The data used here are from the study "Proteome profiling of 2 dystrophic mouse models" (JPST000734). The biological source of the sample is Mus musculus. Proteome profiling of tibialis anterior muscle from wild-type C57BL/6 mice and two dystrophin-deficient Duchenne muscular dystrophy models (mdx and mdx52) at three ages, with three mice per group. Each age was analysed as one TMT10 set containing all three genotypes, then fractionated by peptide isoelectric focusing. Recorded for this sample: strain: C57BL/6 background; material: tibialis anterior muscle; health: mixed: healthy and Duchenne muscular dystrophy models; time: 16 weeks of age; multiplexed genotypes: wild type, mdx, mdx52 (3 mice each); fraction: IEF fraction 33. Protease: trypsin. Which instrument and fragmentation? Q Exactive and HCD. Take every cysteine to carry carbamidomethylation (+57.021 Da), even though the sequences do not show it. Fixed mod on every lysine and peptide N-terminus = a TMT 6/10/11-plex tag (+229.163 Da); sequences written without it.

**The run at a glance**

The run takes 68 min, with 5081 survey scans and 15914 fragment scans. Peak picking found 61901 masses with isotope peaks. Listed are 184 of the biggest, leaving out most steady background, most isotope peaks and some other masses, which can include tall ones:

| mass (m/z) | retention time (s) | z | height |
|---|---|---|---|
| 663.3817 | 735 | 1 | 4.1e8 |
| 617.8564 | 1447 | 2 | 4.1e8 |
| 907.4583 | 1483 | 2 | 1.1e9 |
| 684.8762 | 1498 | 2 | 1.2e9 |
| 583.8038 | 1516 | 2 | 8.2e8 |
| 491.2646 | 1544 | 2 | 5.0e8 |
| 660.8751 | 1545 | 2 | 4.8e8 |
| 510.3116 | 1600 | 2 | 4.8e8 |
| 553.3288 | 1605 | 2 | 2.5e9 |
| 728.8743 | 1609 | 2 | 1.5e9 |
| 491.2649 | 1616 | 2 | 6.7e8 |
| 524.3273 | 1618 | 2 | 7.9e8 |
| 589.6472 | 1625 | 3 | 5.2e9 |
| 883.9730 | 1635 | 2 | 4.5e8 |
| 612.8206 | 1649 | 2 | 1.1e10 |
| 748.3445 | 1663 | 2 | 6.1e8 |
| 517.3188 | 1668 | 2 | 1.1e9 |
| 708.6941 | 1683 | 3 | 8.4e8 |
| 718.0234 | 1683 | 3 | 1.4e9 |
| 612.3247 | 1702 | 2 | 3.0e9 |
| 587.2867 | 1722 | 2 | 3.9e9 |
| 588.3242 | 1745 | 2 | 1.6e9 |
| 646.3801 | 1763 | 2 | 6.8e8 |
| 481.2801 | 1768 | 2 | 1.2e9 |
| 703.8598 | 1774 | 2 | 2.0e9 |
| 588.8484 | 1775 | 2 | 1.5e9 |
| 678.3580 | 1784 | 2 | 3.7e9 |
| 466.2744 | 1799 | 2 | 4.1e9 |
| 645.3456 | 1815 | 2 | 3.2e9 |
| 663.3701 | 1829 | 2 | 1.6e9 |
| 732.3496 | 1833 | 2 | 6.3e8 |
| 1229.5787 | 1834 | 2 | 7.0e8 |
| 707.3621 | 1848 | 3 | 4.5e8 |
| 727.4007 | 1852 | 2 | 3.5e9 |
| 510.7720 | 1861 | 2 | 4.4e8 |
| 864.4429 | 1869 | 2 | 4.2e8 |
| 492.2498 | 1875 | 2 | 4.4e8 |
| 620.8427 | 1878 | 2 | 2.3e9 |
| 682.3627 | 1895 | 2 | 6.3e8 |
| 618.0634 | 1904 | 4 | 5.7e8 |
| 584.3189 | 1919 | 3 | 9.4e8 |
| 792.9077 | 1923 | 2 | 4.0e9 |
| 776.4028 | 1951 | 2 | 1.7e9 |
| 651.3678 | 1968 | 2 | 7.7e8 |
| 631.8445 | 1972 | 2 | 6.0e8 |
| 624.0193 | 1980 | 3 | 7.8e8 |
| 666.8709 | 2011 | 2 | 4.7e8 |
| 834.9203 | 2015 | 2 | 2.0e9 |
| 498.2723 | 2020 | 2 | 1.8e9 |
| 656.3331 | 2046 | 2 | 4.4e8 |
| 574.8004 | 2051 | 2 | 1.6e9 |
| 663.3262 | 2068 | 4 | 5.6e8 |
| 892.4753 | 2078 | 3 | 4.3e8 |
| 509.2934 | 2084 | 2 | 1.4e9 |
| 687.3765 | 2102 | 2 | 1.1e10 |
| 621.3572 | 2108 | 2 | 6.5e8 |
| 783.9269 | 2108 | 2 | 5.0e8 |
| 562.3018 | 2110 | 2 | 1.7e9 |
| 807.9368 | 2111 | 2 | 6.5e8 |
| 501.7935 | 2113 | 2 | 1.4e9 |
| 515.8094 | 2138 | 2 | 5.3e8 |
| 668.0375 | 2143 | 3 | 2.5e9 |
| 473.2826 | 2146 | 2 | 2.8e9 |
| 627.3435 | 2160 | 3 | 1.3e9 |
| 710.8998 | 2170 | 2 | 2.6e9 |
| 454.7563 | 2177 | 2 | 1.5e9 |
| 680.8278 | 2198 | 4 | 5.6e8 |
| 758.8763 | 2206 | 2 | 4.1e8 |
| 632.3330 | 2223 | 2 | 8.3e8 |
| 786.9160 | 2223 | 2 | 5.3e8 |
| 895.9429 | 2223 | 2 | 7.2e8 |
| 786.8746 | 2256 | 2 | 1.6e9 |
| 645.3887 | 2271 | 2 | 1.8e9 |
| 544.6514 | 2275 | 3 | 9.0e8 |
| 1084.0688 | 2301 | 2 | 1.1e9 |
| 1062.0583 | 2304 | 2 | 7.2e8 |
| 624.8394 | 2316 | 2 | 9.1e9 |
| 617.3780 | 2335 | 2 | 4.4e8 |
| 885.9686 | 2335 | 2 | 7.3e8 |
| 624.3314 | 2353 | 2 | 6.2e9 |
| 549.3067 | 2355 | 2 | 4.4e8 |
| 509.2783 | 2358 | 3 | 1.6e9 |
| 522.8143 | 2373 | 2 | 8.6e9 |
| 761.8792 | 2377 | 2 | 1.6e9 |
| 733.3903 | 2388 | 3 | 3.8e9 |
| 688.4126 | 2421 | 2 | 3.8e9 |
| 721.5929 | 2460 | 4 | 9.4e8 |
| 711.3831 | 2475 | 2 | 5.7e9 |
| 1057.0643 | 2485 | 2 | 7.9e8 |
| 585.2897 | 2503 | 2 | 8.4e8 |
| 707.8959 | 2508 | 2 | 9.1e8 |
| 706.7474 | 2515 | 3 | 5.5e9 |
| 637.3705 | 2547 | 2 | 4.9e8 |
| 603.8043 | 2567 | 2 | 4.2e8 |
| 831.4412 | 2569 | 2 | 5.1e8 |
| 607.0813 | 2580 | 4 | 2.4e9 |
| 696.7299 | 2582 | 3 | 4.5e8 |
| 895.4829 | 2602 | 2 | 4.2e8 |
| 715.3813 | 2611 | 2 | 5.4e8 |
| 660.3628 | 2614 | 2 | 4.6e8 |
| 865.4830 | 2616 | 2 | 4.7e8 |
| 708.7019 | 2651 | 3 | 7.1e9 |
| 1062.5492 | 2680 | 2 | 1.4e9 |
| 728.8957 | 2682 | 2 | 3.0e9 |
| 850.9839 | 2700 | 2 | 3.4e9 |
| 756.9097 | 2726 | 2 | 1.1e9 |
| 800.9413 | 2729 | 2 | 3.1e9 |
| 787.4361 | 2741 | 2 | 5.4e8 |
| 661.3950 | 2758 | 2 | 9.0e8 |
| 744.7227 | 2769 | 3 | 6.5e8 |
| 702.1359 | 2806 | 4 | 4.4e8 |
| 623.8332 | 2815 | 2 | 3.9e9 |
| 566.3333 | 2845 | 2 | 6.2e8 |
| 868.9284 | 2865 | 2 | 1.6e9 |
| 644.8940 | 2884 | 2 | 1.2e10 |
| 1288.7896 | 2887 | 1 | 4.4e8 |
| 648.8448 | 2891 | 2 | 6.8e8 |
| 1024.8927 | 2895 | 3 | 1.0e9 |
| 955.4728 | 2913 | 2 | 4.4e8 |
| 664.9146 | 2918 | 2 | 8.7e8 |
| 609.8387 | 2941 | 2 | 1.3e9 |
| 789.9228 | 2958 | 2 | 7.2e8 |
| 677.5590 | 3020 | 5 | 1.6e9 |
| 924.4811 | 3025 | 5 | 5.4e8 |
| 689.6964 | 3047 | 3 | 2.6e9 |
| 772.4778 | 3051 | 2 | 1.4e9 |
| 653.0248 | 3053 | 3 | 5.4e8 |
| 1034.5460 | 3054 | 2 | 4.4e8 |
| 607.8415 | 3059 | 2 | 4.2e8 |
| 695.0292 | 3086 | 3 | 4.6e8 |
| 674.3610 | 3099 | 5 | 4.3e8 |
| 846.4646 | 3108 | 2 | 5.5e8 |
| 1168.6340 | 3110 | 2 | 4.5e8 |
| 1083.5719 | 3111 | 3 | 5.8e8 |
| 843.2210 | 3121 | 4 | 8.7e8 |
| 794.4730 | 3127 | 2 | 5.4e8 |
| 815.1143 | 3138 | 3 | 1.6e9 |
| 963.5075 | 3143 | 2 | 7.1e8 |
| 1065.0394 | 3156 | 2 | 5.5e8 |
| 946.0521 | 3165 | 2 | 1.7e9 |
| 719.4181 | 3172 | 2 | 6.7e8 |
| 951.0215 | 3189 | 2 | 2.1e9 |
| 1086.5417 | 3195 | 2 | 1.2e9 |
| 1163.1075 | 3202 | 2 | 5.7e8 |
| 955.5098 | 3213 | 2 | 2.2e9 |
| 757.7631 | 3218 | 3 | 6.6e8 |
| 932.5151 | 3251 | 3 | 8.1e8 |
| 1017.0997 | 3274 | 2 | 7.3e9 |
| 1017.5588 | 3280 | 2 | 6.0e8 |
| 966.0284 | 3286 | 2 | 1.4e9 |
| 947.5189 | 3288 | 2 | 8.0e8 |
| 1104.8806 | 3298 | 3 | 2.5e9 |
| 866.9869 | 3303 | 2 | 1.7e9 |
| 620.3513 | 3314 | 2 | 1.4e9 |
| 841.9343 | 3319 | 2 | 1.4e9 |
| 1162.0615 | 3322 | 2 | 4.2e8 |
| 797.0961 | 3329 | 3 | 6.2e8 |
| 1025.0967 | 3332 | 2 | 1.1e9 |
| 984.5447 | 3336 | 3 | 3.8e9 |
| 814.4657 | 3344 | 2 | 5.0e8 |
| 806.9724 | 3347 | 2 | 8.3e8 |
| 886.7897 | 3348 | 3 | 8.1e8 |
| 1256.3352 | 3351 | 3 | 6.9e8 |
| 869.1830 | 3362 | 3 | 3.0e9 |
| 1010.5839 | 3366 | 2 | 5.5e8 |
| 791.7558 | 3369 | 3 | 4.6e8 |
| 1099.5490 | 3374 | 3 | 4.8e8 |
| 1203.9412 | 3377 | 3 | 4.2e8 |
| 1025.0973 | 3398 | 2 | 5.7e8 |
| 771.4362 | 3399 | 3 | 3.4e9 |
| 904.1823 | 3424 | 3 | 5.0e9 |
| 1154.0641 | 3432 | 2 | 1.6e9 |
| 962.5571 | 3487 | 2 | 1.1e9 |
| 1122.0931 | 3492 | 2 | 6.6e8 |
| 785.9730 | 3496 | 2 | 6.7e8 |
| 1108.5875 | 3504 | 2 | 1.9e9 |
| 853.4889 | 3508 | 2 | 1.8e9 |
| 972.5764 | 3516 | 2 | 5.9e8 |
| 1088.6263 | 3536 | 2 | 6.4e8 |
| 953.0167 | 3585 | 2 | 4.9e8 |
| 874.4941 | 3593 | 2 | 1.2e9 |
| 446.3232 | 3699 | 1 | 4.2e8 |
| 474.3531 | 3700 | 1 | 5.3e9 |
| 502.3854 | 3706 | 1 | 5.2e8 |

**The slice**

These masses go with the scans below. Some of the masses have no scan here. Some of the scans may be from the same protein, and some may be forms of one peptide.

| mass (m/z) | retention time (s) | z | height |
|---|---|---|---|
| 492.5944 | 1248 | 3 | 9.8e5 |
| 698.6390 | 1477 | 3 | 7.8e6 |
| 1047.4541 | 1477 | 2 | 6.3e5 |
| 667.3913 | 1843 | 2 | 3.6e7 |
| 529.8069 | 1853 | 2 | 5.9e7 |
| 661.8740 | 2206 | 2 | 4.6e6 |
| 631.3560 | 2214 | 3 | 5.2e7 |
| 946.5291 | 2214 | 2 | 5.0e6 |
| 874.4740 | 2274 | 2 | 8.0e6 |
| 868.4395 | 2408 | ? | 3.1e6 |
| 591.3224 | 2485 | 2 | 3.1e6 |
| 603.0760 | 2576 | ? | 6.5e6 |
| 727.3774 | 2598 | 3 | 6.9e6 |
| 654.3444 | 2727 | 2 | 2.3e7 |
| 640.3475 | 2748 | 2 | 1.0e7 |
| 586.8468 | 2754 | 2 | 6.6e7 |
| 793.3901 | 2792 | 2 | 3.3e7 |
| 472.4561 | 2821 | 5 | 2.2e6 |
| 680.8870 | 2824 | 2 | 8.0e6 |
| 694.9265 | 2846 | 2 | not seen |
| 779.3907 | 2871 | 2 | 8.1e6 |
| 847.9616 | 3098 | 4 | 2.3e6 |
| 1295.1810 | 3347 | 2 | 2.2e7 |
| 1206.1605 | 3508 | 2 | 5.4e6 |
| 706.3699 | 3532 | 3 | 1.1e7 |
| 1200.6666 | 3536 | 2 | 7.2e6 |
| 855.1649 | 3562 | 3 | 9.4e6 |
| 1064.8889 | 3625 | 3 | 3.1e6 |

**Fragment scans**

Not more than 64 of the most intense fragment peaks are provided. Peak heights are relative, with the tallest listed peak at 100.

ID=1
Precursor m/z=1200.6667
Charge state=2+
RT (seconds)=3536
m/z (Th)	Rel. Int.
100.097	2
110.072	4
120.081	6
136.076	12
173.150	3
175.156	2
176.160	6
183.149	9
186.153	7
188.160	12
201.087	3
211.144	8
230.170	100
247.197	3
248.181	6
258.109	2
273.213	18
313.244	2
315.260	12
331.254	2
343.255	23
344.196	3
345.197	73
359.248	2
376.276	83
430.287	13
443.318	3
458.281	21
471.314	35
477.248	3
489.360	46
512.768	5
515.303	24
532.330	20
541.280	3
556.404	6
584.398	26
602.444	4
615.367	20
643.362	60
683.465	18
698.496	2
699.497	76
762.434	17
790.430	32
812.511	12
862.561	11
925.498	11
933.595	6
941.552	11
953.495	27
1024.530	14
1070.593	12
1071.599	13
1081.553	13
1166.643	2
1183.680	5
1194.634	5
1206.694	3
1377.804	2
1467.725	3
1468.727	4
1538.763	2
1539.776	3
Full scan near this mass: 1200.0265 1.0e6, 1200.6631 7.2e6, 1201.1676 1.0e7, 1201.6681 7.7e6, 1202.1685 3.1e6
Fragment ions:
immonium F: 120.08
immonium Y: 136.08
internal-PI-CO: 183.15
internal-EA: 201.09
internal-PI: 211.14
whole tag: 230.17
internal-GEA: 258.11
b1: 345.20
y1-NH3: 359.25
y1: 376.28
a2: 430.29
b2: 458.28
y2: 489.36
b3: 515.30
y3: 602.44
a4: 615.37
b4: 643.36
y4: 699.50
a5: 762.43
b5: 790.43
y5: 862.56
a6: 925.50
y6: 933.60
b6: 953.50
b7: 1024.53
b8: 1081.55
a9: 1166.64
b9: 1194.63
y9: 1206.69
b12: 1467.73
b12 isotope: 1468.73
b13: 1538.76
b13 isotope: 1539.78
Proposed peptide: DLGQFYAGLSGEAYPIIK
P(correct): 99%

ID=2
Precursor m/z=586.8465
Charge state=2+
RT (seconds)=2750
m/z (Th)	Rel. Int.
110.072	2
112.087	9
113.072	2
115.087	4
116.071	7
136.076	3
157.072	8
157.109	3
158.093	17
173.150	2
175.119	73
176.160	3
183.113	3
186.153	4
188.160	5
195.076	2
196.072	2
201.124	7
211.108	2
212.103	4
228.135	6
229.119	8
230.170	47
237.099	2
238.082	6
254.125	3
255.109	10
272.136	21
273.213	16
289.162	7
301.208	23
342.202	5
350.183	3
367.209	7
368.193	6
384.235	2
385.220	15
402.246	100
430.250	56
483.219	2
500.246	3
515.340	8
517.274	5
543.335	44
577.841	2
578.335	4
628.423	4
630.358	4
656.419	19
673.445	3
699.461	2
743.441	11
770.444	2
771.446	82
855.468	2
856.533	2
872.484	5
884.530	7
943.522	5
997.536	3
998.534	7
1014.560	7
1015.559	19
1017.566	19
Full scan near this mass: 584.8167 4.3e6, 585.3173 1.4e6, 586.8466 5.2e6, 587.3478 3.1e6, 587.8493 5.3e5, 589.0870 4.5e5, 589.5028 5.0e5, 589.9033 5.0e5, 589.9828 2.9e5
Fragment ions:
immonium R-NH3: 112.09
y1-H2O: 157.11
y1-NH3: 158.09
y1: 175.12
internal-LD-CO: 201.12
internal-LN: 228.14
internal-LD: 229.12
whole tag: 230.17
y2-NH3: 272.14
a1: 273.21
y2: 289.16
b1: 301.21
internal-LLD: 342.20
y3-H2O: 384.24
y3-NH3: 385.22
y3: 402.25
b2: 430.25
y4-NH3: 500.25
a3: 515.34
y4: 517.27
b3: 543.34
prec-H2O++: 577.84
prec-NH3++: 578.34
a4: 628.42
y5: 630.36
b4: 656.42
y6: 743.44
b5: 771.45
a6: 856.53
y7: 872.48
b6: 884.53
Proposed peptide: AELLDLNR
P(correct): 99%

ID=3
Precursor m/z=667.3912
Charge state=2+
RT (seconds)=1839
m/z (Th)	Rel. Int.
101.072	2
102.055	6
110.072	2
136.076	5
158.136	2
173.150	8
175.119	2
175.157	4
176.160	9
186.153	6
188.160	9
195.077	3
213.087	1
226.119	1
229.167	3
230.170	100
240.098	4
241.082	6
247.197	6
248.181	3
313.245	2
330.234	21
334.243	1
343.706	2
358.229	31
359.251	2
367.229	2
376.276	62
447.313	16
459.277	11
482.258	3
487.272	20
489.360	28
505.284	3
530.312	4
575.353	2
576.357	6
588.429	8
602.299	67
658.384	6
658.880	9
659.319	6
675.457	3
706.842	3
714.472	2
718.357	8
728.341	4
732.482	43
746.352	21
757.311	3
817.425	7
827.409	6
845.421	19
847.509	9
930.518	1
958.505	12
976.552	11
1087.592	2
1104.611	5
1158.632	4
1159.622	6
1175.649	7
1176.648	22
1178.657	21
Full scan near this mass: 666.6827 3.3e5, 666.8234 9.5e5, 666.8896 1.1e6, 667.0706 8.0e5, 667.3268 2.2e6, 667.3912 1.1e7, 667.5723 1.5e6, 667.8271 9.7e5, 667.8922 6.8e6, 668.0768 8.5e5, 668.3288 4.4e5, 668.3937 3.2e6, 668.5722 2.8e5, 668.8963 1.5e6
Fragment ions:
immonium Q: 101.07
immonium E: 102.06
whole tag: 230.17
a1: 330.23
b1: 358.23
y1-NH3: 359.25
y1: 376.28
a2: 459.28
b2: 487.27
y2: 489.36
y3: 588.43
b3: 602.30
prec-H2O++: 658.38
prec-NH3++: 658.88
b4: 659.32
y4: 675.46
y5-H2O: 714.47
a5: 718.36
b5-H2O: 728.34
y5: 732.48
b5: 746.35
a6: 817.43
b6-H2O: 827.41
b6: 845.42
y6: 847.51
b7: 958.51
y7: 976.55
Proposed peptide: QEDGSVLK
P(correct): 99%

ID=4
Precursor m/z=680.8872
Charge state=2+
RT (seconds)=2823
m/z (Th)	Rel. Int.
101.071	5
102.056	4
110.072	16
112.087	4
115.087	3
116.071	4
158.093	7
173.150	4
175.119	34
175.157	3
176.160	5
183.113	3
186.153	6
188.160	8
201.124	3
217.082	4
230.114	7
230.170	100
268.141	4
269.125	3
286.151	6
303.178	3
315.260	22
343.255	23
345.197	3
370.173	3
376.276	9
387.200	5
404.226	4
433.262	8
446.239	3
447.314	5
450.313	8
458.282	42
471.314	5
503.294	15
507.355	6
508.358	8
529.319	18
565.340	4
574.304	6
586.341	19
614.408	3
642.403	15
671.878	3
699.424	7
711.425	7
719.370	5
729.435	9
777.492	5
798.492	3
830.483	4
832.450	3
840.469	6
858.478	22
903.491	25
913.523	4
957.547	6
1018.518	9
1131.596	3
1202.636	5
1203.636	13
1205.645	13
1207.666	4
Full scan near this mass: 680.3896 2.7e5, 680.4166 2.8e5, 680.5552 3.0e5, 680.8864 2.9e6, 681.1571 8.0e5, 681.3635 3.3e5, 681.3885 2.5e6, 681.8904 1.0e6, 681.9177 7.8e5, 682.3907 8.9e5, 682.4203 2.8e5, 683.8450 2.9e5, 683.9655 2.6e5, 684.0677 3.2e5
Fragment ions:
immonium Q: 101.07
immonium E: 102.06
immonium R-NH3: 112.09
y1-NH3: 158.09
y1: 175.12
internal-LS-H2O: 183.11
internal-LS: 201.12
internal-SE: 217.08
internal-TQ: 230.11
whole tag: 230.17
y2-NH3: 286.15
y2: 303.18
a1: 315.26
b1: 343.26
y3-NH3: 387.20
y3: 404.23
b2: 458.28
y4: 503.29
b3: 529.32
a4: 614.41
b4: 642.40
prec-H2O++: 671.88
b5-H2O: 711.43
y6: 719.37
b5: 729.44
a6: 830.48
y7: 832.45
b6-H2O: 840.47
b6: 858.48
y8: 903.49
b7: 957.55
y9: 1018.52
Proposed peptide: IDALSEVTQR
P(correct): 99%

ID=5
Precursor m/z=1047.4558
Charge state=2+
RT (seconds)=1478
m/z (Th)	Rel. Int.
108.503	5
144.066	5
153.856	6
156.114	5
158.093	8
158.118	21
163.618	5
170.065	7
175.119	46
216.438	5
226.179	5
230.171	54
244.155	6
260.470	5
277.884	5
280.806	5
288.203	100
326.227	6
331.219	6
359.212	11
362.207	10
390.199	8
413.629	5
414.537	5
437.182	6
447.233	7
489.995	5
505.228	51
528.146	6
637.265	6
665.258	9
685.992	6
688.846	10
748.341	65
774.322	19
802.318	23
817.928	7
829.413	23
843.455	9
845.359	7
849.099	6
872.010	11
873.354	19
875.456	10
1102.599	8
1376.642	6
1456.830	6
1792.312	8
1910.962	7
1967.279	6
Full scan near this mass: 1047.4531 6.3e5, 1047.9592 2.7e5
Fragment ions:
y1-NH3: 158.09
y1: 175.12
whole tag: 230.17
y2: 288.20
a1: 362.21
b1: 390.20
b2: 505.23
a3: 637.27
b3: 665.26
y6: 748.34
a4: 774.32
b4: 802.32
y7-H2O: 845.36
b5: 873.35
Proposed peptide: CDCHALGSTN(+0.98)GQCDIR
P(correct): 90%

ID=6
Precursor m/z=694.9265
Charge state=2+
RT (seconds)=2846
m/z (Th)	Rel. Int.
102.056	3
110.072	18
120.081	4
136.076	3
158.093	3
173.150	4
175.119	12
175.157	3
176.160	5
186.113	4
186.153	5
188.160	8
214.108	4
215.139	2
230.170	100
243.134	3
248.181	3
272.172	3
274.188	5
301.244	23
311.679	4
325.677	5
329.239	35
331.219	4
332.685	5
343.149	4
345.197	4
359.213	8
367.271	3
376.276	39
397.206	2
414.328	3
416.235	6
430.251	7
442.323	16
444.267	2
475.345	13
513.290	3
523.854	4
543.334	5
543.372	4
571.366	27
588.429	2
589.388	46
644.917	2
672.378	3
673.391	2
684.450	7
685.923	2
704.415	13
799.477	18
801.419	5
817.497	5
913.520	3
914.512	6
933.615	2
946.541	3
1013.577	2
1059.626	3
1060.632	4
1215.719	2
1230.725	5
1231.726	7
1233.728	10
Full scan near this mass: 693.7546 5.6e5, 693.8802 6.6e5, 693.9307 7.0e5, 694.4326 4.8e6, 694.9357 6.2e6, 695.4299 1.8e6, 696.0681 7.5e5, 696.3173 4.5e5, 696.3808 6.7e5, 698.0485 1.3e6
Fragment ions:
immonium E: 102.06
whole tag: 230.17
a1: 331.22
b1: 359.21
y1: 376.28
b2: 430.25
y2: 475.35
b3: 543.33
y3: 588.43
b4: 672.38
prec-H2O++: 685.92
b5: 801.42
b6: 914.51
b7: 1013.58
Proposed peptide: EAIEELVK
P(correct): 99%

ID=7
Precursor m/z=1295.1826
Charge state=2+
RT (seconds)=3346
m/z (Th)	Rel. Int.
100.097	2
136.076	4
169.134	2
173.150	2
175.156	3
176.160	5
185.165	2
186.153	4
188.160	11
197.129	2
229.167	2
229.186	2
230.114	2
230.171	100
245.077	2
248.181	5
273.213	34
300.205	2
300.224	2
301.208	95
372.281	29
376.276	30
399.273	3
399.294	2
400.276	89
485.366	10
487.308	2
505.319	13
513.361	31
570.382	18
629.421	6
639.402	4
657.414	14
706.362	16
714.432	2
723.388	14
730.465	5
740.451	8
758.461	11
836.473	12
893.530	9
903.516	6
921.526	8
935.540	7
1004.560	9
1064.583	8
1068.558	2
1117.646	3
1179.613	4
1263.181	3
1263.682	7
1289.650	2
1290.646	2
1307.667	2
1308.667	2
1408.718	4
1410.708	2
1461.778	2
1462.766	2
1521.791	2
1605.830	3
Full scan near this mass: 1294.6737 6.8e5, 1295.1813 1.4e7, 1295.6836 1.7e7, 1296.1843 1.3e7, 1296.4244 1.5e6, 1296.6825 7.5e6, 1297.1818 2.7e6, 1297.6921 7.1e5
Fragment ions:
immonium Y: 136.08
internal-TQ: 230.11
whole tag: 230.17
internal-DE: 245.08
a1: 273.21
b1: 301.21
a2: 372.28
y1: 376.28
b2: 400.28
a3: 485.37
y2-H2O: 487.31
y2: 505.32
b3: 513.36
b4: 570.38
a5: 629.42
b5-H2O: 639.40
b5: 657.41
y3-NH3: 706.36
y3: 723.39
a6: 730.47
b6-H2O: 740.45
b6: 758.46
y4: 836.47
a7: 893.53
b7-H2O: 903.52
b7: 921.53
y5: 935.54
b8-CH4SO: 1004.56
y6: 1064.58
b8: 1068.56
b9-CH4SO: 1117.65
y7: 1179.61
prec-CH4SO++: 1263.18
prec-CH4SO++ isotope: 1263.68
y8-H2O: 1289.65
y8-NH3: 1290.65
y8: 1307.67
y8 isotope: 1308.67
y9: 1408.72
b12-CH4SO: 1461.78
y10: 1521.79
Proposed peptide: AVIGSTYM(+15.99)LTQDEVLW(+31.99)EK
P(correct): 90%

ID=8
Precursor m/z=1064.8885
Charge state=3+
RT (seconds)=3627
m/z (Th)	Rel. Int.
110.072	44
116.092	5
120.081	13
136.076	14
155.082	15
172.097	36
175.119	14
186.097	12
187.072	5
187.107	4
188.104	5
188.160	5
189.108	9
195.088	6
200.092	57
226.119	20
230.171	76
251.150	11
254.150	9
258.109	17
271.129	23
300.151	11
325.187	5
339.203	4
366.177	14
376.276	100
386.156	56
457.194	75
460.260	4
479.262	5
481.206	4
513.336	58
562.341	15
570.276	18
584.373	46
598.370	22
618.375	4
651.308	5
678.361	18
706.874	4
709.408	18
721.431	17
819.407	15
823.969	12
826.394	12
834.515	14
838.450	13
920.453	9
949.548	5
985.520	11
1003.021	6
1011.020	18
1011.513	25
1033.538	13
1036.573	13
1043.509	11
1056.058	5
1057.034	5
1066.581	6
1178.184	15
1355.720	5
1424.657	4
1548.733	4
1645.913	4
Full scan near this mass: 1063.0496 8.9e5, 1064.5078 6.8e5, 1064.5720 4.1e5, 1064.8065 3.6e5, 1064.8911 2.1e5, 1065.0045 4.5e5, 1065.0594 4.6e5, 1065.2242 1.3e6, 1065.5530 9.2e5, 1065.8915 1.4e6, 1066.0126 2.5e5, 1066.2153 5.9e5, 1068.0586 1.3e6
Fragment ions: -
Proposed peptide: no reliable match

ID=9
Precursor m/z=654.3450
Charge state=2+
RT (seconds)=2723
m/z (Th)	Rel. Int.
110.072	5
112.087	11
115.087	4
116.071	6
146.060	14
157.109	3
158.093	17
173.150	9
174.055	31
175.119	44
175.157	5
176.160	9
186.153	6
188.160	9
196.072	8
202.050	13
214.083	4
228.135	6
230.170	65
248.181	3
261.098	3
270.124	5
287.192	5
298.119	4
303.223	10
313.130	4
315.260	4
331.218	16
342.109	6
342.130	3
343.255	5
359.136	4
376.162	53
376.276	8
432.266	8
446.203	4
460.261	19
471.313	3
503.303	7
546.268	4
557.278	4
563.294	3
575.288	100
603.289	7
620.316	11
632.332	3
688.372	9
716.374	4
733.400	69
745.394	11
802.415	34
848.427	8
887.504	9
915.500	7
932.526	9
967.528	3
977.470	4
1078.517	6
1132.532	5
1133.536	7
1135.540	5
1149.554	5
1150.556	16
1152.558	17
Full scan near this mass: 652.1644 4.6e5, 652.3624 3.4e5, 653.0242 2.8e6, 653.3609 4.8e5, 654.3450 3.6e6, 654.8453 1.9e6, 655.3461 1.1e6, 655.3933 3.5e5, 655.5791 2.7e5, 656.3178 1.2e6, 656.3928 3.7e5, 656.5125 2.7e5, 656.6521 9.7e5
Fragment ions:
immonium R-NH3: 112.09
y1-H2O: 157.11
y1-NH3: 158.09
y1: 175.12
internal-IGG: 228.14
whole tag: 230.17
a1: 303.22
b1: 331.22
y2-NH3: 376.16
a2: 432.27
internal-GGLW(+31.99): 446.20
b2: 460.26
y4-NH3: 546.27
b3-H2O: 557.28
y4: 563.29
b3: 575.29
y5-NH3: 603.29
y5: 620.32
b4: 688.37
y6-NH3: 716.37
y6: 733.40
b5: 745.39
b6: 802.42
y7: 848.43
a7: 887.50
b7: 915.50
y8: 977.47
Proposed peptide: TEDIGGLW(+31.99)R
P(correct): 90%

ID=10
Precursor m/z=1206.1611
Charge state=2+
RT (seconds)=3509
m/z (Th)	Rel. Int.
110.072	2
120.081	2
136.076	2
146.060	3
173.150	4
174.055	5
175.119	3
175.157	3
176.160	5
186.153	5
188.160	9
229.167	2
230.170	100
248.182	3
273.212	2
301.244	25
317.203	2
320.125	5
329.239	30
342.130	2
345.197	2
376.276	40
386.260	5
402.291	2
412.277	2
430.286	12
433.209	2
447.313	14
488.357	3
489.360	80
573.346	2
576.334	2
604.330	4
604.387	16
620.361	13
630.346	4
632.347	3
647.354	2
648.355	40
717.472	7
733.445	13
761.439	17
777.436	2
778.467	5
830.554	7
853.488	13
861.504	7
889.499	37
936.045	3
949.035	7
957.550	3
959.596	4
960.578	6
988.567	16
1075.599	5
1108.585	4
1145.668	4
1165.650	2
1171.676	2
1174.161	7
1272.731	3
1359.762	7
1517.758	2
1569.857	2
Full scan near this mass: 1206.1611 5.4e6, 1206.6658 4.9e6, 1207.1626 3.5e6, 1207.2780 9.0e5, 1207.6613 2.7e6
Fragment ions:
whole tag: 230.17
a1: 301.24
internal-TW(+31.99): 320.13
b1: 329.24
y1: 376.28
a2: 402.29
b2-H2O: 412.28
b2: 430.29
internal-TW(+31.99)I: 433.21
y2: 489.36
y3: 604.39
a3: 620.36
b3-H2O: 630.35
b3: 648.36
y4: 717.47
a4: 733.45
b4: 761.44
y5: 830.55
a5: 861.50
b5: 889.50
y6: 959.60
a6: 960.58
b6: 988.57
b7: 1075.60
y8-CH4SO: 1171.68
prec-CH4SO++: 1174.16
y9-CH4SO: 1272.73
y10-CH4SO: 1359.76
Proposed peptide: VTW(+31.99)IQVSTM(+15.99)EELLDLK
P(correct): 90%

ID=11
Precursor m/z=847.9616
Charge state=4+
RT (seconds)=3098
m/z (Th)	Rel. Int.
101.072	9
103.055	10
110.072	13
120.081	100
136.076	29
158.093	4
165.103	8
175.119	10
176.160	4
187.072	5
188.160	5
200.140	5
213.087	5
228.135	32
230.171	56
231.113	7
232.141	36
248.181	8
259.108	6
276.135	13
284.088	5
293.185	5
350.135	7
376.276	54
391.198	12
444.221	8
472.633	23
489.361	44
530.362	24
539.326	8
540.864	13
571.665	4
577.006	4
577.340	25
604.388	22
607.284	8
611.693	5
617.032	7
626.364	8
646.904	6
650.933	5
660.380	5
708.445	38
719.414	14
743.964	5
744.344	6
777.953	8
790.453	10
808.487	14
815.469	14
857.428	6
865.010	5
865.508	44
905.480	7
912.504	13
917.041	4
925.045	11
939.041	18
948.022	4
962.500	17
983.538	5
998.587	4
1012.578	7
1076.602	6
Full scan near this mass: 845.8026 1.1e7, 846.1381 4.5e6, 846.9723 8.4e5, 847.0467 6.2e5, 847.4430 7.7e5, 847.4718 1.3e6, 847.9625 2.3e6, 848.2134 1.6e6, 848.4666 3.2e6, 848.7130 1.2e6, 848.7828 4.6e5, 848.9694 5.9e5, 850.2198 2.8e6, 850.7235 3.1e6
Fragment ions:
immonium Q: 101.07
immonium F: 120.08
internal-DA: 187.07
whole tag: 230.17
internal-FQ: 276.14
y1: 376.28
b6+++: 472.63
y2: 489.36
b3++: 530.36
b8+++: 539.33
b9+++: 577.34
y3: 604.39
b10+++: 626.36
b5++: 650.93
b6++: 708.45
y4: 719.41
b7++: 743.96
y5: 790.45
b8++: 808.49
b9++: 865.51
y6: 905.48
b10++: 939.04
y7: 962.50
b11++: 1012.58
b12++: 1076.60
Proposed peptide: KKDLQDAENFFQFQGDADDLK
P(correct): 99%

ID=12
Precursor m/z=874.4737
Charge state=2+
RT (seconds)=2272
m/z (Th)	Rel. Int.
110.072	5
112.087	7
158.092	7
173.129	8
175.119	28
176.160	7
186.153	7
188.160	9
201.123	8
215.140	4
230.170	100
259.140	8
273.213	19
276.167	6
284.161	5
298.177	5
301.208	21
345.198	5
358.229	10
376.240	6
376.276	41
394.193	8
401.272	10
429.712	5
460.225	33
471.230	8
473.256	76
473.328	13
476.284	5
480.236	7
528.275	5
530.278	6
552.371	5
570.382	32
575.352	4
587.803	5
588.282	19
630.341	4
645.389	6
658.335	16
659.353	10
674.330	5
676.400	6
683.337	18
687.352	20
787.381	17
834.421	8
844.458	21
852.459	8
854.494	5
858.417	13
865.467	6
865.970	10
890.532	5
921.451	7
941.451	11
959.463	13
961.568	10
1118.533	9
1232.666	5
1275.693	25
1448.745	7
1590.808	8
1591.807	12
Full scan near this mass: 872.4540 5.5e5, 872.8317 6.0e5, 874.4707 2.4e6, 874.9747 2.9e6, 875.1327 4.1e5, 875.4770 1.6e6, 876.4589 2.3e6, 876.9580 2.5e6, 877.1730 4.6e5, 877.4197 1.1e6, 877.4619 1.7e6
Fragment ions:
immonium R-NH3: 112.09
y1-NH3: 158.09
internal-TV-CO: 173.13
y1: 175.12
internal-TV: 201.12
internal-TI: 215.14
whole tag: 230.17
y2-NH3: 259.14
a1: 273.21
y2: 276.17
b1: 301.21
b2: 358.23
b3: 473.26
y4: 476.28
b4: 530.28
y5: 575.35
a5: 630.34
b5: 658.34
y6: 676.40
y13-NH3++: 687.35
b6: 787.38
b7: 858.42
prec-H2O++: 865.47
prec-H2O++ isotope: 865.97
y8: 890.53
b8-H2O: 941.45
b8: 959.46
y9: 961.57
y12: 1275.69
Proposed peptide: AGN(+0.98)GQEATITVTVTR
P(correct): 99%

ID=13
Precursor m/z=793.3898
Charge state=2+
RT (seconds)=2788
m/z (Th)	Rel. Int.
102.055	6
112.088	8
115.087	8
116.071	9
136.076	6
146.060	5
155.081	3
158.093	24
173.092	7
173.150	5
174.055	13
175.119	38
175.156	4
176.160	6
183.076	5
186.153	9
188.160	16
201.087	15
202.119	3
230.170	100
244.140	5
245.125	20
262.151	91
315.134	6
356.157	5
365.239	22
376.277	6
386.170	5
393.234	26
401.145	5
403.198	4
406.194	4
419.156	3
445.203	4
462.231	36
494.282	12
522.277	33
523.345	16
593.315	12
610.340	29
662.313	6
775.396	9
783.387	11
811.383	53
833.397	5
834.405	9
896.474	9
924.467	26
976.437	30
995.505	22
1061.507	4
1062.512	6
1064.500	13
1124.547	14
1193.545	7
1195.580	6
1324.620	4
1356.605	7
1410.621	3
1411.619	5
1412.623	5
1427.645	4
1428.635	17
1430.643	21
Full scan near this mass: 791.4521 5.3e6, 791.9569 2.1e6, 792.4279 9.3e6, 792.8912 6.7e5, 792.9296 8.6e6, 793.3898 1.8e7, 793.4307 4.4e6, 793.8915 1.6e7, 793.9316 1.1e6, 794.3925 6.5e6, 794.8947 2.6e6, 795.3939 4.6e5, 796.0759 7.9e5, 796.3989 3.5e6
Fragment ions:
immonium E: 102.06
immonium R-NH3: 112.09
immonium Y: 136.08
y1-NH3: 158.09
internal-EA-CO: 173.09
y1: 175.12
internal-EA-H2O: 183.08
internal-EA: 201.09
whole tag: 230.17
y2-H2O: 244.14
y2-NH3: 245.13
y2: 262.15
a1: 365.24
b1: 393.23
internal-EAW(+31.99)-H2O: 401.15
internal-AW(+31.99)L: 403.20
internal-EAW(+31.99): 419.16
y4-NH3: 445.20
y4: 462.23
a2: 494.28
b2: 522.28
b3: 593.32
y6: 662.31
y7: 775.40
a4: 783.39
b4: 811.38
a5: 896.47
b5: 924.47
y8-NH3: 976.44
b6: 995.51
y9: 1064.50
b7: 1124.55
y10: 1193.55
b8: 1195.58
b9: 1324.62
Proposed peptide: YEAW(+31.99)LAEAESR
P(correct): 90%

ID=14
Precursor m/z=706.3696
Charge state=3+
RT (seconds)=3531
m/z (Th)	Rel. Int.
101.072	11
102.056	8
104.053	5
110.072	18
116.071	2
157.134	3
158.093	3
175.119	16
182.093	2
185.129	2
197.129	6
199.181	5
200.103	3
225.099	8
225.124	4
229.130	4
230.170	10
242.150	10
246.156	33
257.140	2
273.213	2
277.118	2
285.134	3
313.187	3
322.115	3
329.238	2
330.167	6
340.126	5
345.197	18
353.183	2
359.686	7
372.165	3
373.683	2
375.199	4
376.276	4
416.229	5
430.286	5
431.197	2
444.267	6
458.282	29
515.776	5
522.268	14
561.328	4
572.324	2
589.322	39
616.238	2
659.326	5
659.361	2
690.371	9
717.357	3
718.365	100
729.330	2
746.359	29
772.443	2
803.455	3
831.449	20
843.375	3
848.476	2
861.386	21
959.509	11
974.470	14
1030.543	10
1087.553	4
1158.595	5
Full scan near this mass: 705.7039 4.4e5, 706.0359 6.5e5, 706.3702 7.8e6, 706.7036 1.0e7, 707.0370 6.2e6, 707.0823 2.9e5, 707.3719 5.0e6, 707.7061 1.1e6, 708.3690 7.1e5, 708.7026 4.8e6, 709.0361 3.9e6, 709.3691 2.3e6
Fragment ions:
immonium Q: 101.07
immonium E: 102.06
immonium M: 104.05
immonium H: 110.07
internal-AL-CO: 157.13
y1-NH3: 158.09
y1: 175.12
internal-AL: 185.13
internal-QA: 200.10
internal-SH: 225.10
y2-NH3: 229.13
whole tag: 230.17
internal-LQ: 242.15
y2: 246.16
internal-HF-CO: 257.14
internal-FE: 277.12
internal-HF: 285.13
internal-LQA: 313.19
internal-DSH-H2O: 322.12
y5++: 330.17
internal-DSH: 340.13
b1: 345.20
internal-SHF: 372.17
y6++: 373.68
y3: 375.20
a2: 430.29
y7++: 431.20
b2: 458.28
y4: 522.27
a3: 561.33
b3: 589.32
y5: 659.33
a4: 690.37
b4: 718.37
y6-NH3: 729.33
y6: 746.36
a5: 803.46
b5: 831.45
y7-H2O: 843.38
y7: 861.39
b6: 959.51
y8: 974.47
b7: 1030.54
y9: 1087.55
y10: 1158.60
Proposed peptide: DLMELQALIDSHFEAR
P(correct): 99%

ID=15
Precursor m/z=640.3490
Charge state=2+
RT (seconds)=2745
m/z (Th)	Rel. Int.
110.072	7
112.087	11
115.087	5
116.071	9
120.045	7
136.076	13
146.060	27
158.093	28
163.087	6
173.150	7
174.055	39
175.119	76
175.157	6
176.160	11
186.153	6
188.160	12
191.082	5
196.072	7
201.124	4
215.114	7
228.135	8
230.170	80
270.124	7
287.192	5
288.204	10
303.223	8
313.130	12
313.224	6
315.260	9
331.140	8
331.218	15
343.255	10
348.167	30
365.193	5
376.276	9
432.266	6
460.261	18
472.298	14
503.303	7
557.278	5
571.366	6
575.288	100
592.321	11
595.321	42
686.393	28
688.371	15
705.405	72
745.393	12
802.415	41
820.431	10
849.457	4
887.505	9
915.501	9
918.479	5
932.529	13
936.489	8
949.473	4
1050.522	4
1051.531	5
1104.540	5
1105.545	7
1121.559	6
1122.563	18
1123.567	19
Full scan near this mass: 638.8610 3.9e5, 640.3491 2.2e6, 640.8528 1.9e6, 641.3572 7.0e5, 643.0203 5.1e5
Against scan 9, the neutral mass is about 27.99 Da lighter. The peaks in common include that scan's b1, b2, b3, b4, b5, b6, b7 and y1. Moved by the same mass: scan 9's y5 to 592.32, y6 to 705.41, y7 to 820.43, y8 to 949.47.
Fragment ions:
immonium R-NH3: 112.09
y1-NH3: 158.09
y1: 175.12
internal-IGG: 228.14
whole tag: 230.17
a1: 303.22
b1: 331.22
y2-NH3: 348.17
y2: 365.19
a2: 432.27
b2: 460.26
b3-H2O: 557.28
b3: 575.29
y5: 592.32
b4: 688.37
y6: 705.41
b5: 745.39
b6: 802.42
y7: 820.43
a7: 887.51
b7: 915.50
y8: 949.47
Proposed peptide: TEDIGGLW(+3.99)R
P(correct): 90%

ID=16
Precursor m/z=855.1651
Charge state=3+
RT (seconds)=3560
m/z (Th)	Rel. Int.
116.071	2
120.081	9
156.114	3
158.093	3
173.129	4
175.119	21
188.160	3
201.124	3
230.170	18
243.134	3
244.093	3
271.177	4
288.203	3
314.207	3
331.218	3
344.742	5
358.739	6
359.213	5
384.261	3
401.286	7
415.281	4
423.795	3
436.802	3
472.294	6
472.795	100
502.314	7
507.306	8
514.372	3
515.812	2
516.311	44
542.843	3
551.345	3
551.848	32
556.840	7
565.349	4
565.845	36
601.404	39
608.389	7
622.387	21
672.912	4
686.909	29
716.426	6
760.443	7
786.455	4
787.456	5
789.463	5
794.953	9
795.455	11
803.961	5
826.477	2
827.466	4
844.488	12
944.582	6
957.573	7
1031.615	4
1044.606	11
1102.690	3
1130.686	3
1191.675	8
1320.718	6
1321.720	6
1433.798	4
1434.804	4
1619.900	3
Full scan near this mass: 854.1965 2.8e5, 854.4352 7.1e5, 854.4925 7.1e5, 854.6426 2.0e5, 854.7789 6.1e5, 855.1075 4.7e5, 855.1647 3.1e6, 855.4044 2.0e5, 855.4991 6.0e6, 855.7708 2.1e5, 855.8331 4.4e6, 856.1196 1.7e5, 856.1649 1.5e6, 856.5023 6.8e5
Fragment ions:
immonium F: 120.08
y1-NH3: 158.09
internal-SI-CO: 173.13
y1: 175.12
internal-SI: 201.12
whole tag: 230.17
internal-IE: 243.13
internal-QD: 244.09
y2-NH3: 271.18
y2: 288.20
internal-SLL: 314.21
a1: 331.22
b2++: 358.74
b1: 359.21
y3-NH3: 384.26
y3: 401.29
b3++: 415.28
b4++: 472.80
b5-H2O++: 507.31
y4: 514.37
b5++: 516.31
b6-H2O++: 556.84
b6++: 565.85
y5: 601.40
b7++: 622.39
b8++: 686.91
y6: 716.43
b9++: 760.44
b10-H2O++: 794.95
b10-H2O++ isotope: 795.46
b10++: 803.96
y7-H2O: 826.48
y7-NH3: 827.47
y7: 844.49
b4: 944.58
y8: 957.57
b5: 1031.62
y9: 1044.61
a6: 1102.69
b6: 1130.69
y10: 1191.68
y11: 1320.72
y11 isotope: 1321.72
y12: 1433.80
y12 isotope: 1434.80
y14: 1619.90
Proposed peptide: EKLDSVIEFSIQDSLLIR
P(correct): 99%

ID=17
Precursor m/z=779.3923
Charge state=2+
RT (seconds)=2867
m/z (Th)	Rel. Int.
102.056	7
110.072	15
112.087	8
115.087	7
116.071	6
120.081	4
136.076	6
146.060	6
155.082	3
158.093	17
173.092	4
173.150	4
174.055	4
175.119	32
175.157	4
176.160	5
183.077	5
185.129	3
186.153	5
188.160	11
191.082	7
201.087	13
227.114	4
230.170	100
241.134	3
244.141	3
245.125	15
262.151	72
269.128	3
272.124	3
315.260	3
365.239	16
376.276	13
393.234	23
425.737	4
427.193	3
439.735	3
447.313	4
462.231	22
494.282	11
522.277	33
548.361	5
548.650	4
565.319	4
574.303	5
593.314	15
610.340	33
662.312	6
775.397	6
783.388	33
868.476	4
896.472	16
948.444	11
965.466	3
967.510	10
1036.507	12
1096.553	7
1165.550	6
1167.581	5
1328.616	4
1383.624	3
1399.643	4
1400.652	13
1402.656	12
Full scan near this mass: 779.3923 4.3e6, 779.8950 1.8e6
Compared with scan 13, this peptide measures about 28.00 Da lighter. Recurring here: scan 13's b1, b2, b3, y1, y2, y4, y6 and y7. Moved by the same mass: scan 13's b4 to 783.39, b5 to 896.47, b6 to 967.51, b7 to 1096.55, b8 to 1167.58.
Fragment ions:
immonium E: 102.06
immonium R-NH3: 112.09
immonium Y: 136.08
y1-NH3: 158.09
internal-EA-CO: 173.09
y1: 175.12
internal-EA-H2O: 183.08
internal-LA: 185.13
internal-EA: 201.09
whole tag: 230.17
y2-H2O: 244.14
y2-NH3: 245.13
y2: 262.15
internal-AEA: 272.12
a1: 365.24
b1: 393.23
y4: 462.23
a2: 494.28
b2: 522.28
a3: 565.32
b3: 593.31
y6: 662.31
y7: 775.40
b4: 783.39
a5: 868.48
b5: 896.47
y8-NH3: 948.44
y8: 965.47
b6: 967.51
y9: 1036.51
b7: 1096.55
y10: 1165.55
b8: 1167.58
Proposed peptide: YEAW(+3.99)LAEAESR
P(correct): 90%

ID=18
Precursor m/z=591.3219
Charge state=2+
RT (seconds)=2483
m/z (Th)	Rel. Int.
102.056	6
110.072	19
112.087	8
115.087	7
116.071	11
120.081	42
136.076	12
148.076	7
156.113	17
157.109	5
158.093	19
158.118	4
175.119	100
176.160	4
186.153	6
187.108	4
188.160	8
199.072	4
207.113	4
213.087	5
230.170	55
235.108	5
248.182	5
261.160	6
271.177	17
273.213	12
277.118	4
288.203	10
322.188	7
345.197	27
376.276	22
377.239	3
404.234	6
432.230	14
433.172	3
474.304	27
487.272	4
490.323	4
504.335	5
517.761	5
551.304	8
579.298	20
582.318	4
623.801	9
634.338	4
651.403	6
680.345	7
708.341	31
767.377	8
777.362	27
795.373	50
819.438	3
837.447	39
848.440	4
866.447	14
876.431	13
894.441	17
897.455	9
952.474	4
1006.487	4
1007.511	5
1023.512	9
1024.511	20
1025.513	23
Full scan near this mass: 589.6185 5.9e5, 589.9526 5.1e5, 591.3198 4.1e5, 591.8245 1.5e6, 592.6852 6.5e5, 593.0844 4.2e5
Fragment ions:
immonium E: 102.06
immonium R-NH3: 112.09
immonium F: 120.08
y1-H2O: 157.11
y1-NH3: 158.09
y1: 175.12
internal-SV: 187.11
internal-SF-CO: 207.11
whole tag: 230.17
internal-SF: 235.11
y2-NH3: 271.18
internal-FE: 277.12
y2: 288.20
b1: 345.20
a2: 404.23
b2: 432.23
y4: 474.30
a3: 551.30
b3: 579.30
prec-H2O++: 582.32
a4: 680.35
b4: 708.34
a5: 767.38
b5-H2O: 777.36
b5: 795.37
y7-H2O: 819.44
y7: 837.45
a6: 866.45
b6-H2O: 876.43
b6: 894.44
Proposed peptide: DSFESVIR
P(correct): 99%

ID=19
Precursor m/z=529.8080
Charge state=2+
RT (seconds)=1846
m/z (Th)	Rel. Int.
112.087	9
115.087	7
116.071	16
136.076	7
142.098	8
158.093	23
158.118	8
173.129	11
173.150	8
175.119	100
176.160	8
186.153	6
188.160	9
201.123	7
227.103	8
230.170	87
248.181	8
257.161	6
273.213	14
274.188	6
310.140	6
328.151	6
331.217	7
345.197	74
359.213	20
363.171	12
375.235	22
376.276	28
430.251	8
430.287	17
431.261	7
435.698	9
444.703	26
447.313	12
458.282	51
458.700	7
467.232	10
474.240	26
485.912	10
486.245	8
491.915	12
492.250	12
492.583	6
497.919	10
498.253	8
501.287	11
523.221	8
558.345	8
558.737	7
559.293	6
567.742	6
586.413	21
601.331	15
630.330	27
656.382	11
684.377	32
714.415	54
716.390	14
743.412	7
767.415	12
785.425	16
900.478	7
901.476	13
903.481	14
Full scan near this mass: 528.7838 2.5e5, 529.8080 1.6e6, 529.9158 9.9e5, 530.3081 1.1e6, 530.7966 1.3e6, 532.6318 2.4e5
Fragment ions:
immonium R-NH3: 112.09
y1-NH3: 158.09
internal-TV-CO: 173.13
y1: 175.12
internal-TV: 201.12
internal-PE: 227.10
whole tag: 230.17
y2-NH3: 257.16
y2: 274.19
internal-PET-H2O: 310.14
internal-PET: 328.15
b1: 345.20
y3: 375.24
a2: 430.29
b2: 458.28
y5: 601.33
a4: 656.38
b4: 684.38
y6: 714.42
b5-H2O: 767.42
b5: 785.43
Proposed peptide: DLPETVR
P(correct): 98%

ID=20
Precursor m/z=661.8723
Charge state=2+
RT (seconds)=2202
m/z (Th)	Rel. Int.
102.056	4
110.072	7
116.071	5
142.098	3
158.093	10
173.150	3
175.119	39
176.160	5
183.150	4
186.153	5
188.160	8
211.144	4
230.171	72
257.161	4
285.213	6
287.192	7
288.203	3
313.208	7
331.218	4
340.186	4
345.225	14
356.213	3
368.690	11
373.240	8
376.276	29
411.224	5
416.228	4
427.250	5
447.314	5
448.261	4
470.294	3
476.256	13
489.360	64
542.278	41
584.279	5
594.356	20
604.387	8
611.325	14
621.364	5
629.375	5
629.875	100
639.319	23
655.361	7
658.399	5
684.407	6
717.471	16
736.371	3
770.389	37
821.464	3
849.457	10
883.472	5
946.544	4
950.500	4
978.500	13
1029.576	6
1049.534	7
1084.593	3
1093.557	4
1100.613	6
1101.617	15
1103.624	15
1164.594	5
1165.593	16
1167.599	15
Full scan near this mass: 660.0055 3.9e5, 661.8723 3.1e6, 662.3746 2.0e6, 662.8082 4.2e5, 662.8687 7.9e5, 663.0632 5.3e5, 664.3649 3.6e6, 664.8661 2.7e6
Fragment ions:
whole tag: 230.17
y1: 376.28
b2-CH4SO: 427.25
y2: 489.36
b3-CH4SO: 542.28
y3: 604.39
prec-CH4SO++: 629.88
b4-CH4SO: 655.36
y4: 717.47
b5-CH4SO: 770.39
b6-CH4SO: 883.47
y6: 946.54
Proposed peptide: M(+15.99)NDLDLK
P(correct): 98%

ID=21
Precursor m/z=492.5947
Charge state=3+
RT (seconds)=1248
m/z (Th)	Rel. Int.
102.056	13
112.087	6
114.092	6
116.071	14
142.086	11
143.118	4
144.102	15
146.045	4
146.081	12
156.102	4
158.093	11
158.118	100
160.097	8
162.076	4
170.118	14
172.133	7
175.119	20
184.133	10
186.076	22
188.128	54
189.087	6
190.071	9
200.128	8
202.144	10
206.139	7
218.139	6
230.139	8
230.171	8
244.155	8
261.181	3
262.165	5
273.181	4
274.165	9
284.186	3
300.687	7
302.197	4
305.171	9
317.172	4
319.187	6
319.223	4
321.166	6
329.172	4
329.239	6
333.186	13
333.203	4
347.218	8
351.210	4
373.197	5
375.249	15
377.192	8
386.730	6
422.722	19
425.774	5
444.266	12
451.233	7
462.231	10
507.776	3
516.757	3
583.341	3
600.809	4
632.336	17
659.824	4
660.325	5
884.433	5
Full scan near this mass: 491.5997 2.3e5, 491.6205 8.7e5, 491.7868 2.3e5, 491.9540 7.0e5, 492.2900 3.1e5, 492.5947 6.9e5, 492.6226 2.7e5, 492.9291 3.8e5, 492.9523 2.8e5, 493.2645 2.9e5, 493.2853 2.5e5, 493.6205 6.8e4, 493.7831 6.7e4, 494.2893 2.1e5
Fragment ions:
immonium E: 102.06
immonium R-NH3: 112.09
y1-NH3: 158.09
y1: 175.12
whole tag: 230.17
b3++: 300.69
b1: 329.24
y3: 333.19
b5++: 422.72
b2: 444.27
b6++: 451.23
y4: 462.23
b7++: 507.78
y9++: 516.76
b3-NH3: 583.34
b9++: 600.81
y6: 632.34
b6-NH3: 884.43
Proposed peptide: VDREDGIEGTR
P(correct): 99%

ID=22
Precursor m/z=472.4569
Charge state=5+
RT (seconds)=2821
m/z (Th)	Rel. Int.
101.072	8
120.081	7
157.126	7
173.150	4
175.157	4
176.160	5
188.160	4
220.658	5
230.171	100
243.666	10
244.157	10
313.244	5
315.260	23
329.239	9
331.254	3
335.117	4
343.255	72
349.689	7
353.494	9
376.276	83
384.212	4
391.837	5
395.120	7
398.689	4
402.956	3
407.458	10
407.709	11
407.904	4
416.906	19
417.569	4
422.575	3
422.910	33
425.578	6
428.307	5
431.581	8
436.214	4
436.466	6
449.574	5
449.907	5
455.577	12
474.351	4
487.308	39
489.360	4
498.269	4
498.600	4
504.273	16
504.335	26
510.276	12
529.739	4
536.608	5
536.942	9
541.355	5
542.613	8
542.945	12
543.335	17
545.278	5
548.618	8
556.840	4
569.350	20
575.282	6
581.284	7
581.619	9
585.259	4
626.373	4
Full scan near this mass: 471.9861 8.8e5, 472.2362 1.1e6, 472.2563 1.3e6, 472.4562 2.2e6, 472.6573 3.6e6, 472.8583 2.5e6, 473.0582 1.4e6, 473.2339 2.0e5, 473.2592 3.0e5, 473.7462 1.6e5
Fragment ions:
immonium Q: 101.07
immonium F: 120.08
whole tag: 230.17
y2-NH3++: 244.16
a1: 315.26
b1: 343.26
y1: 376.28
y2-NH3: 487.31
y2: 504.34
a3: 541.36
b6++: 556.84
b3: 569.35
b4: 626.37
Proposed peptide: IPEGEKVDFDDIQK and a calcium ion in place of two protons (+37.947 Da), position not fixed by the fragments
P(correct): 40%

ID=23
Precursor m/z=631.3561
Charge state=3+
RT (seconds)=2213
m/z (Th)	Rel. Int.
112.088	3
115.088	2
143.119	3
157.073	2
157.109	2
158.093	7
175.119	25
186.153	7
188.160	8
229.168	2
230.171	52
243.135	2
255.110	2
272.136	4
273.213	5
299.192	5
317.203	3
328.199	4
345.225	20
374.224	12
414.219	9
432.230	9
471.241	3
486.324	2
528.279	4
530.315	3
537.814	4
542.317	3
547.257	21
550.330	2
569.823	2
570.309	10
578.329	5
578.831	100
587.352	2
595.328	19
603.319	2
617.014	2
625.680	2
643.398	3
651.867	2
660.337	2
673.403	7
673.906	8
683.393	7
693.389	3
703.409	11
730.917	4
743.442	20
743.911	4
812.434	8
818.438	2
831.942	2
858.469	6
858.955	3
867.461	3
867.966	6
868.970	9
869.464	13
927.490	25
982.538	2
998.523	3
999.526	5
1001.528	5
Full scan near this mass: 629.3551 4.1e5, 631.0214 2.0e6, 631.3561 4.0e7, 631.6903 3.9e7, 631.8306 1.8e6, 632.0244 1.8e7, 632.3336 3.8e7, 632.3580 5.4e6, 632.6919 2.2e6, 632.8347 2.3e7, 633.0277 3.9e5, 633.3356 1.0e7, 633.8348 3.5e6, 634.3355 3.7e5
Fragment ions:
immonium R-NH3: 112.09
y1-H2O: 157.11
y1-NH3: 158.09
y1: 175.12
whole tag: 230.17
y2-NH3: 272.14
b1: 317.20
b2-H2O: 414.22
b2: 432.23
internal-GKD: 530.32
b6++: 537.81
b3: 547.26
b7++: 595.33
prec-NH3+++: 625.68
internal-DLGK: 643.40
b8++: 651.87
b4: 660.34
y10++: 673.40
y10++ isotope: 673.91
b9-H2O++: 693.39
y6: 703.41
y11++: 730.92
b10-H2O++: 743.91
y7: 818.44
Proposed peptide: SDDLGKDLTTVNR
P(correct): 99%

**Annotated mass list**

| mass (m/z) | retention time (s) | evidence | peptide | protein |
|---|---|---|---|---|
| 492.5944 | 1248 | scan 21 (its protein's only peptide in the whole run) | VDREDGIEGTR | Uimc1 (rests on one peptide) |
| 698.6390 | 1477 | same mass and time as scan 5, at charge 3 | CDCHALGSTN(+0.98)GQCDIR | Lamc1 |
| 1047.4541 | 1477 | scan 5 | CDCHALGSTN(+0.98)GQCDIR | Lamc1 |
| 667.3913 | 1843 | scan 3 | QEDGSVLK | Tgm2 |
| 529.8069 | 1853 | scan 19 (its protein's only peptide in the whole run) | DLPETVR | Naa15 (rests on one peptide) |
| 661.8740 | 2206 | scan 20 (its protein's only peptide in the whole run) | M(+15.99)NDLDLK | Kif1b (rests on one peptide) |
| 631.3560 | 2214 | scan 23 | SDDLGKDLTTVNR | Sptb |
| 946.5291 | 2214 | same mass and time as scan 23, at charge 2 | SDDLGKDLTTVNR | Sptb |
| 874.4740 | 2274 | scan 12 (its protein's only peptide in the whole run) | AGN(+0.98)GQEATITVTVTR | Hspg2 (rests on one peptide) |
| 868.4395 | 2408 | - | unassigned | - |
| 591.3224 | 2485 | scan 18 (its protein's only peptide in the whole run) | DSFESVIR | Dhx32 (rests on one peptide) |
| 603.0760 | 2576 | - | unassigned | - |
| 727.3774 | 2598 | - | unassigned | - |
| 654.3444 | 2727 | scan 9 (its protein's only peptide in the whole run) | TEDIGGLW(+31.99)R | Fmo2 (rests on one peptide) |
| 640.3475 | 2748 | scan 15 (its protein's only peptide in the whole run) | TEDIGGLW(+3.99)R | Fmo2 (rests on one peptide) |
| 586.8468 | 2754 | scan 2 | AELLDLNR | Myorg |
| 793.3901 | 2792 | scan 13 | YEAW(+31.99)LAEAESR | Trip10 |
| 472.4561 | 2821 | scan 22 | IPEGEKVDFDDIQK with a calcium ion in place of two protons (+37.947 Da) (unlocalised) (only a guess) | Tnnt3, if the peptide is right |
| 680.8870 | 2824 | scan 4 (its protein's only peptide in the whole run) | IDALSEVTQR | Kbtbd2 (rests on one peptide) |
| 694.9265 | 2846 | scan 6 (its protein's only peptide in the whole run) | EAIEELVK | Whr1 (rests on one peptide) |
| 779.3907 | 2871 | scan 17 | YEAW(+3.99)LAEAESR | Trip10 |
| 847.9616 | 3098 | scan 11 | KKDLQDAENFFQFQGDADDLK | Sptb |
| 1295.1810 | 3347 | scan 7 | AVIGSTYM(+15.99)LTQDEVLW(+31.99)EK | Mvp |
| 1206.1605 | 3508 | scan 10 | VTW(+31.99)IQVSTM(+15.99)EELLDLK | Xdh |
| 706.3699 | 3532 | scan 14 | DLMELQALIDSHFEAR | Tnnt3 |
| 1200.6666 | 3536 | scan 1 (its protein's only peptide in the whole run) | DLGQFYAGLSGEAYPIIK | Epm2aip1 (rests on one peptide) |
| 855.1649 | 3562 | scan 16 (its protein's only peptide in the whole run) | EKLDSVIEFSIQDSLLIR | Ak2 (rests on one peptide) |
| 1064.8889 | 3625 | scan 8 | unassigned | - |

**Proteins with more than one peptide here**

- Scans 11 and 23: 2 peptides of Spectrin beta chain, erythrocytic (Sptb, P15508). These scans cover residues 728-748 and 1396-1408 of its 2128 residues.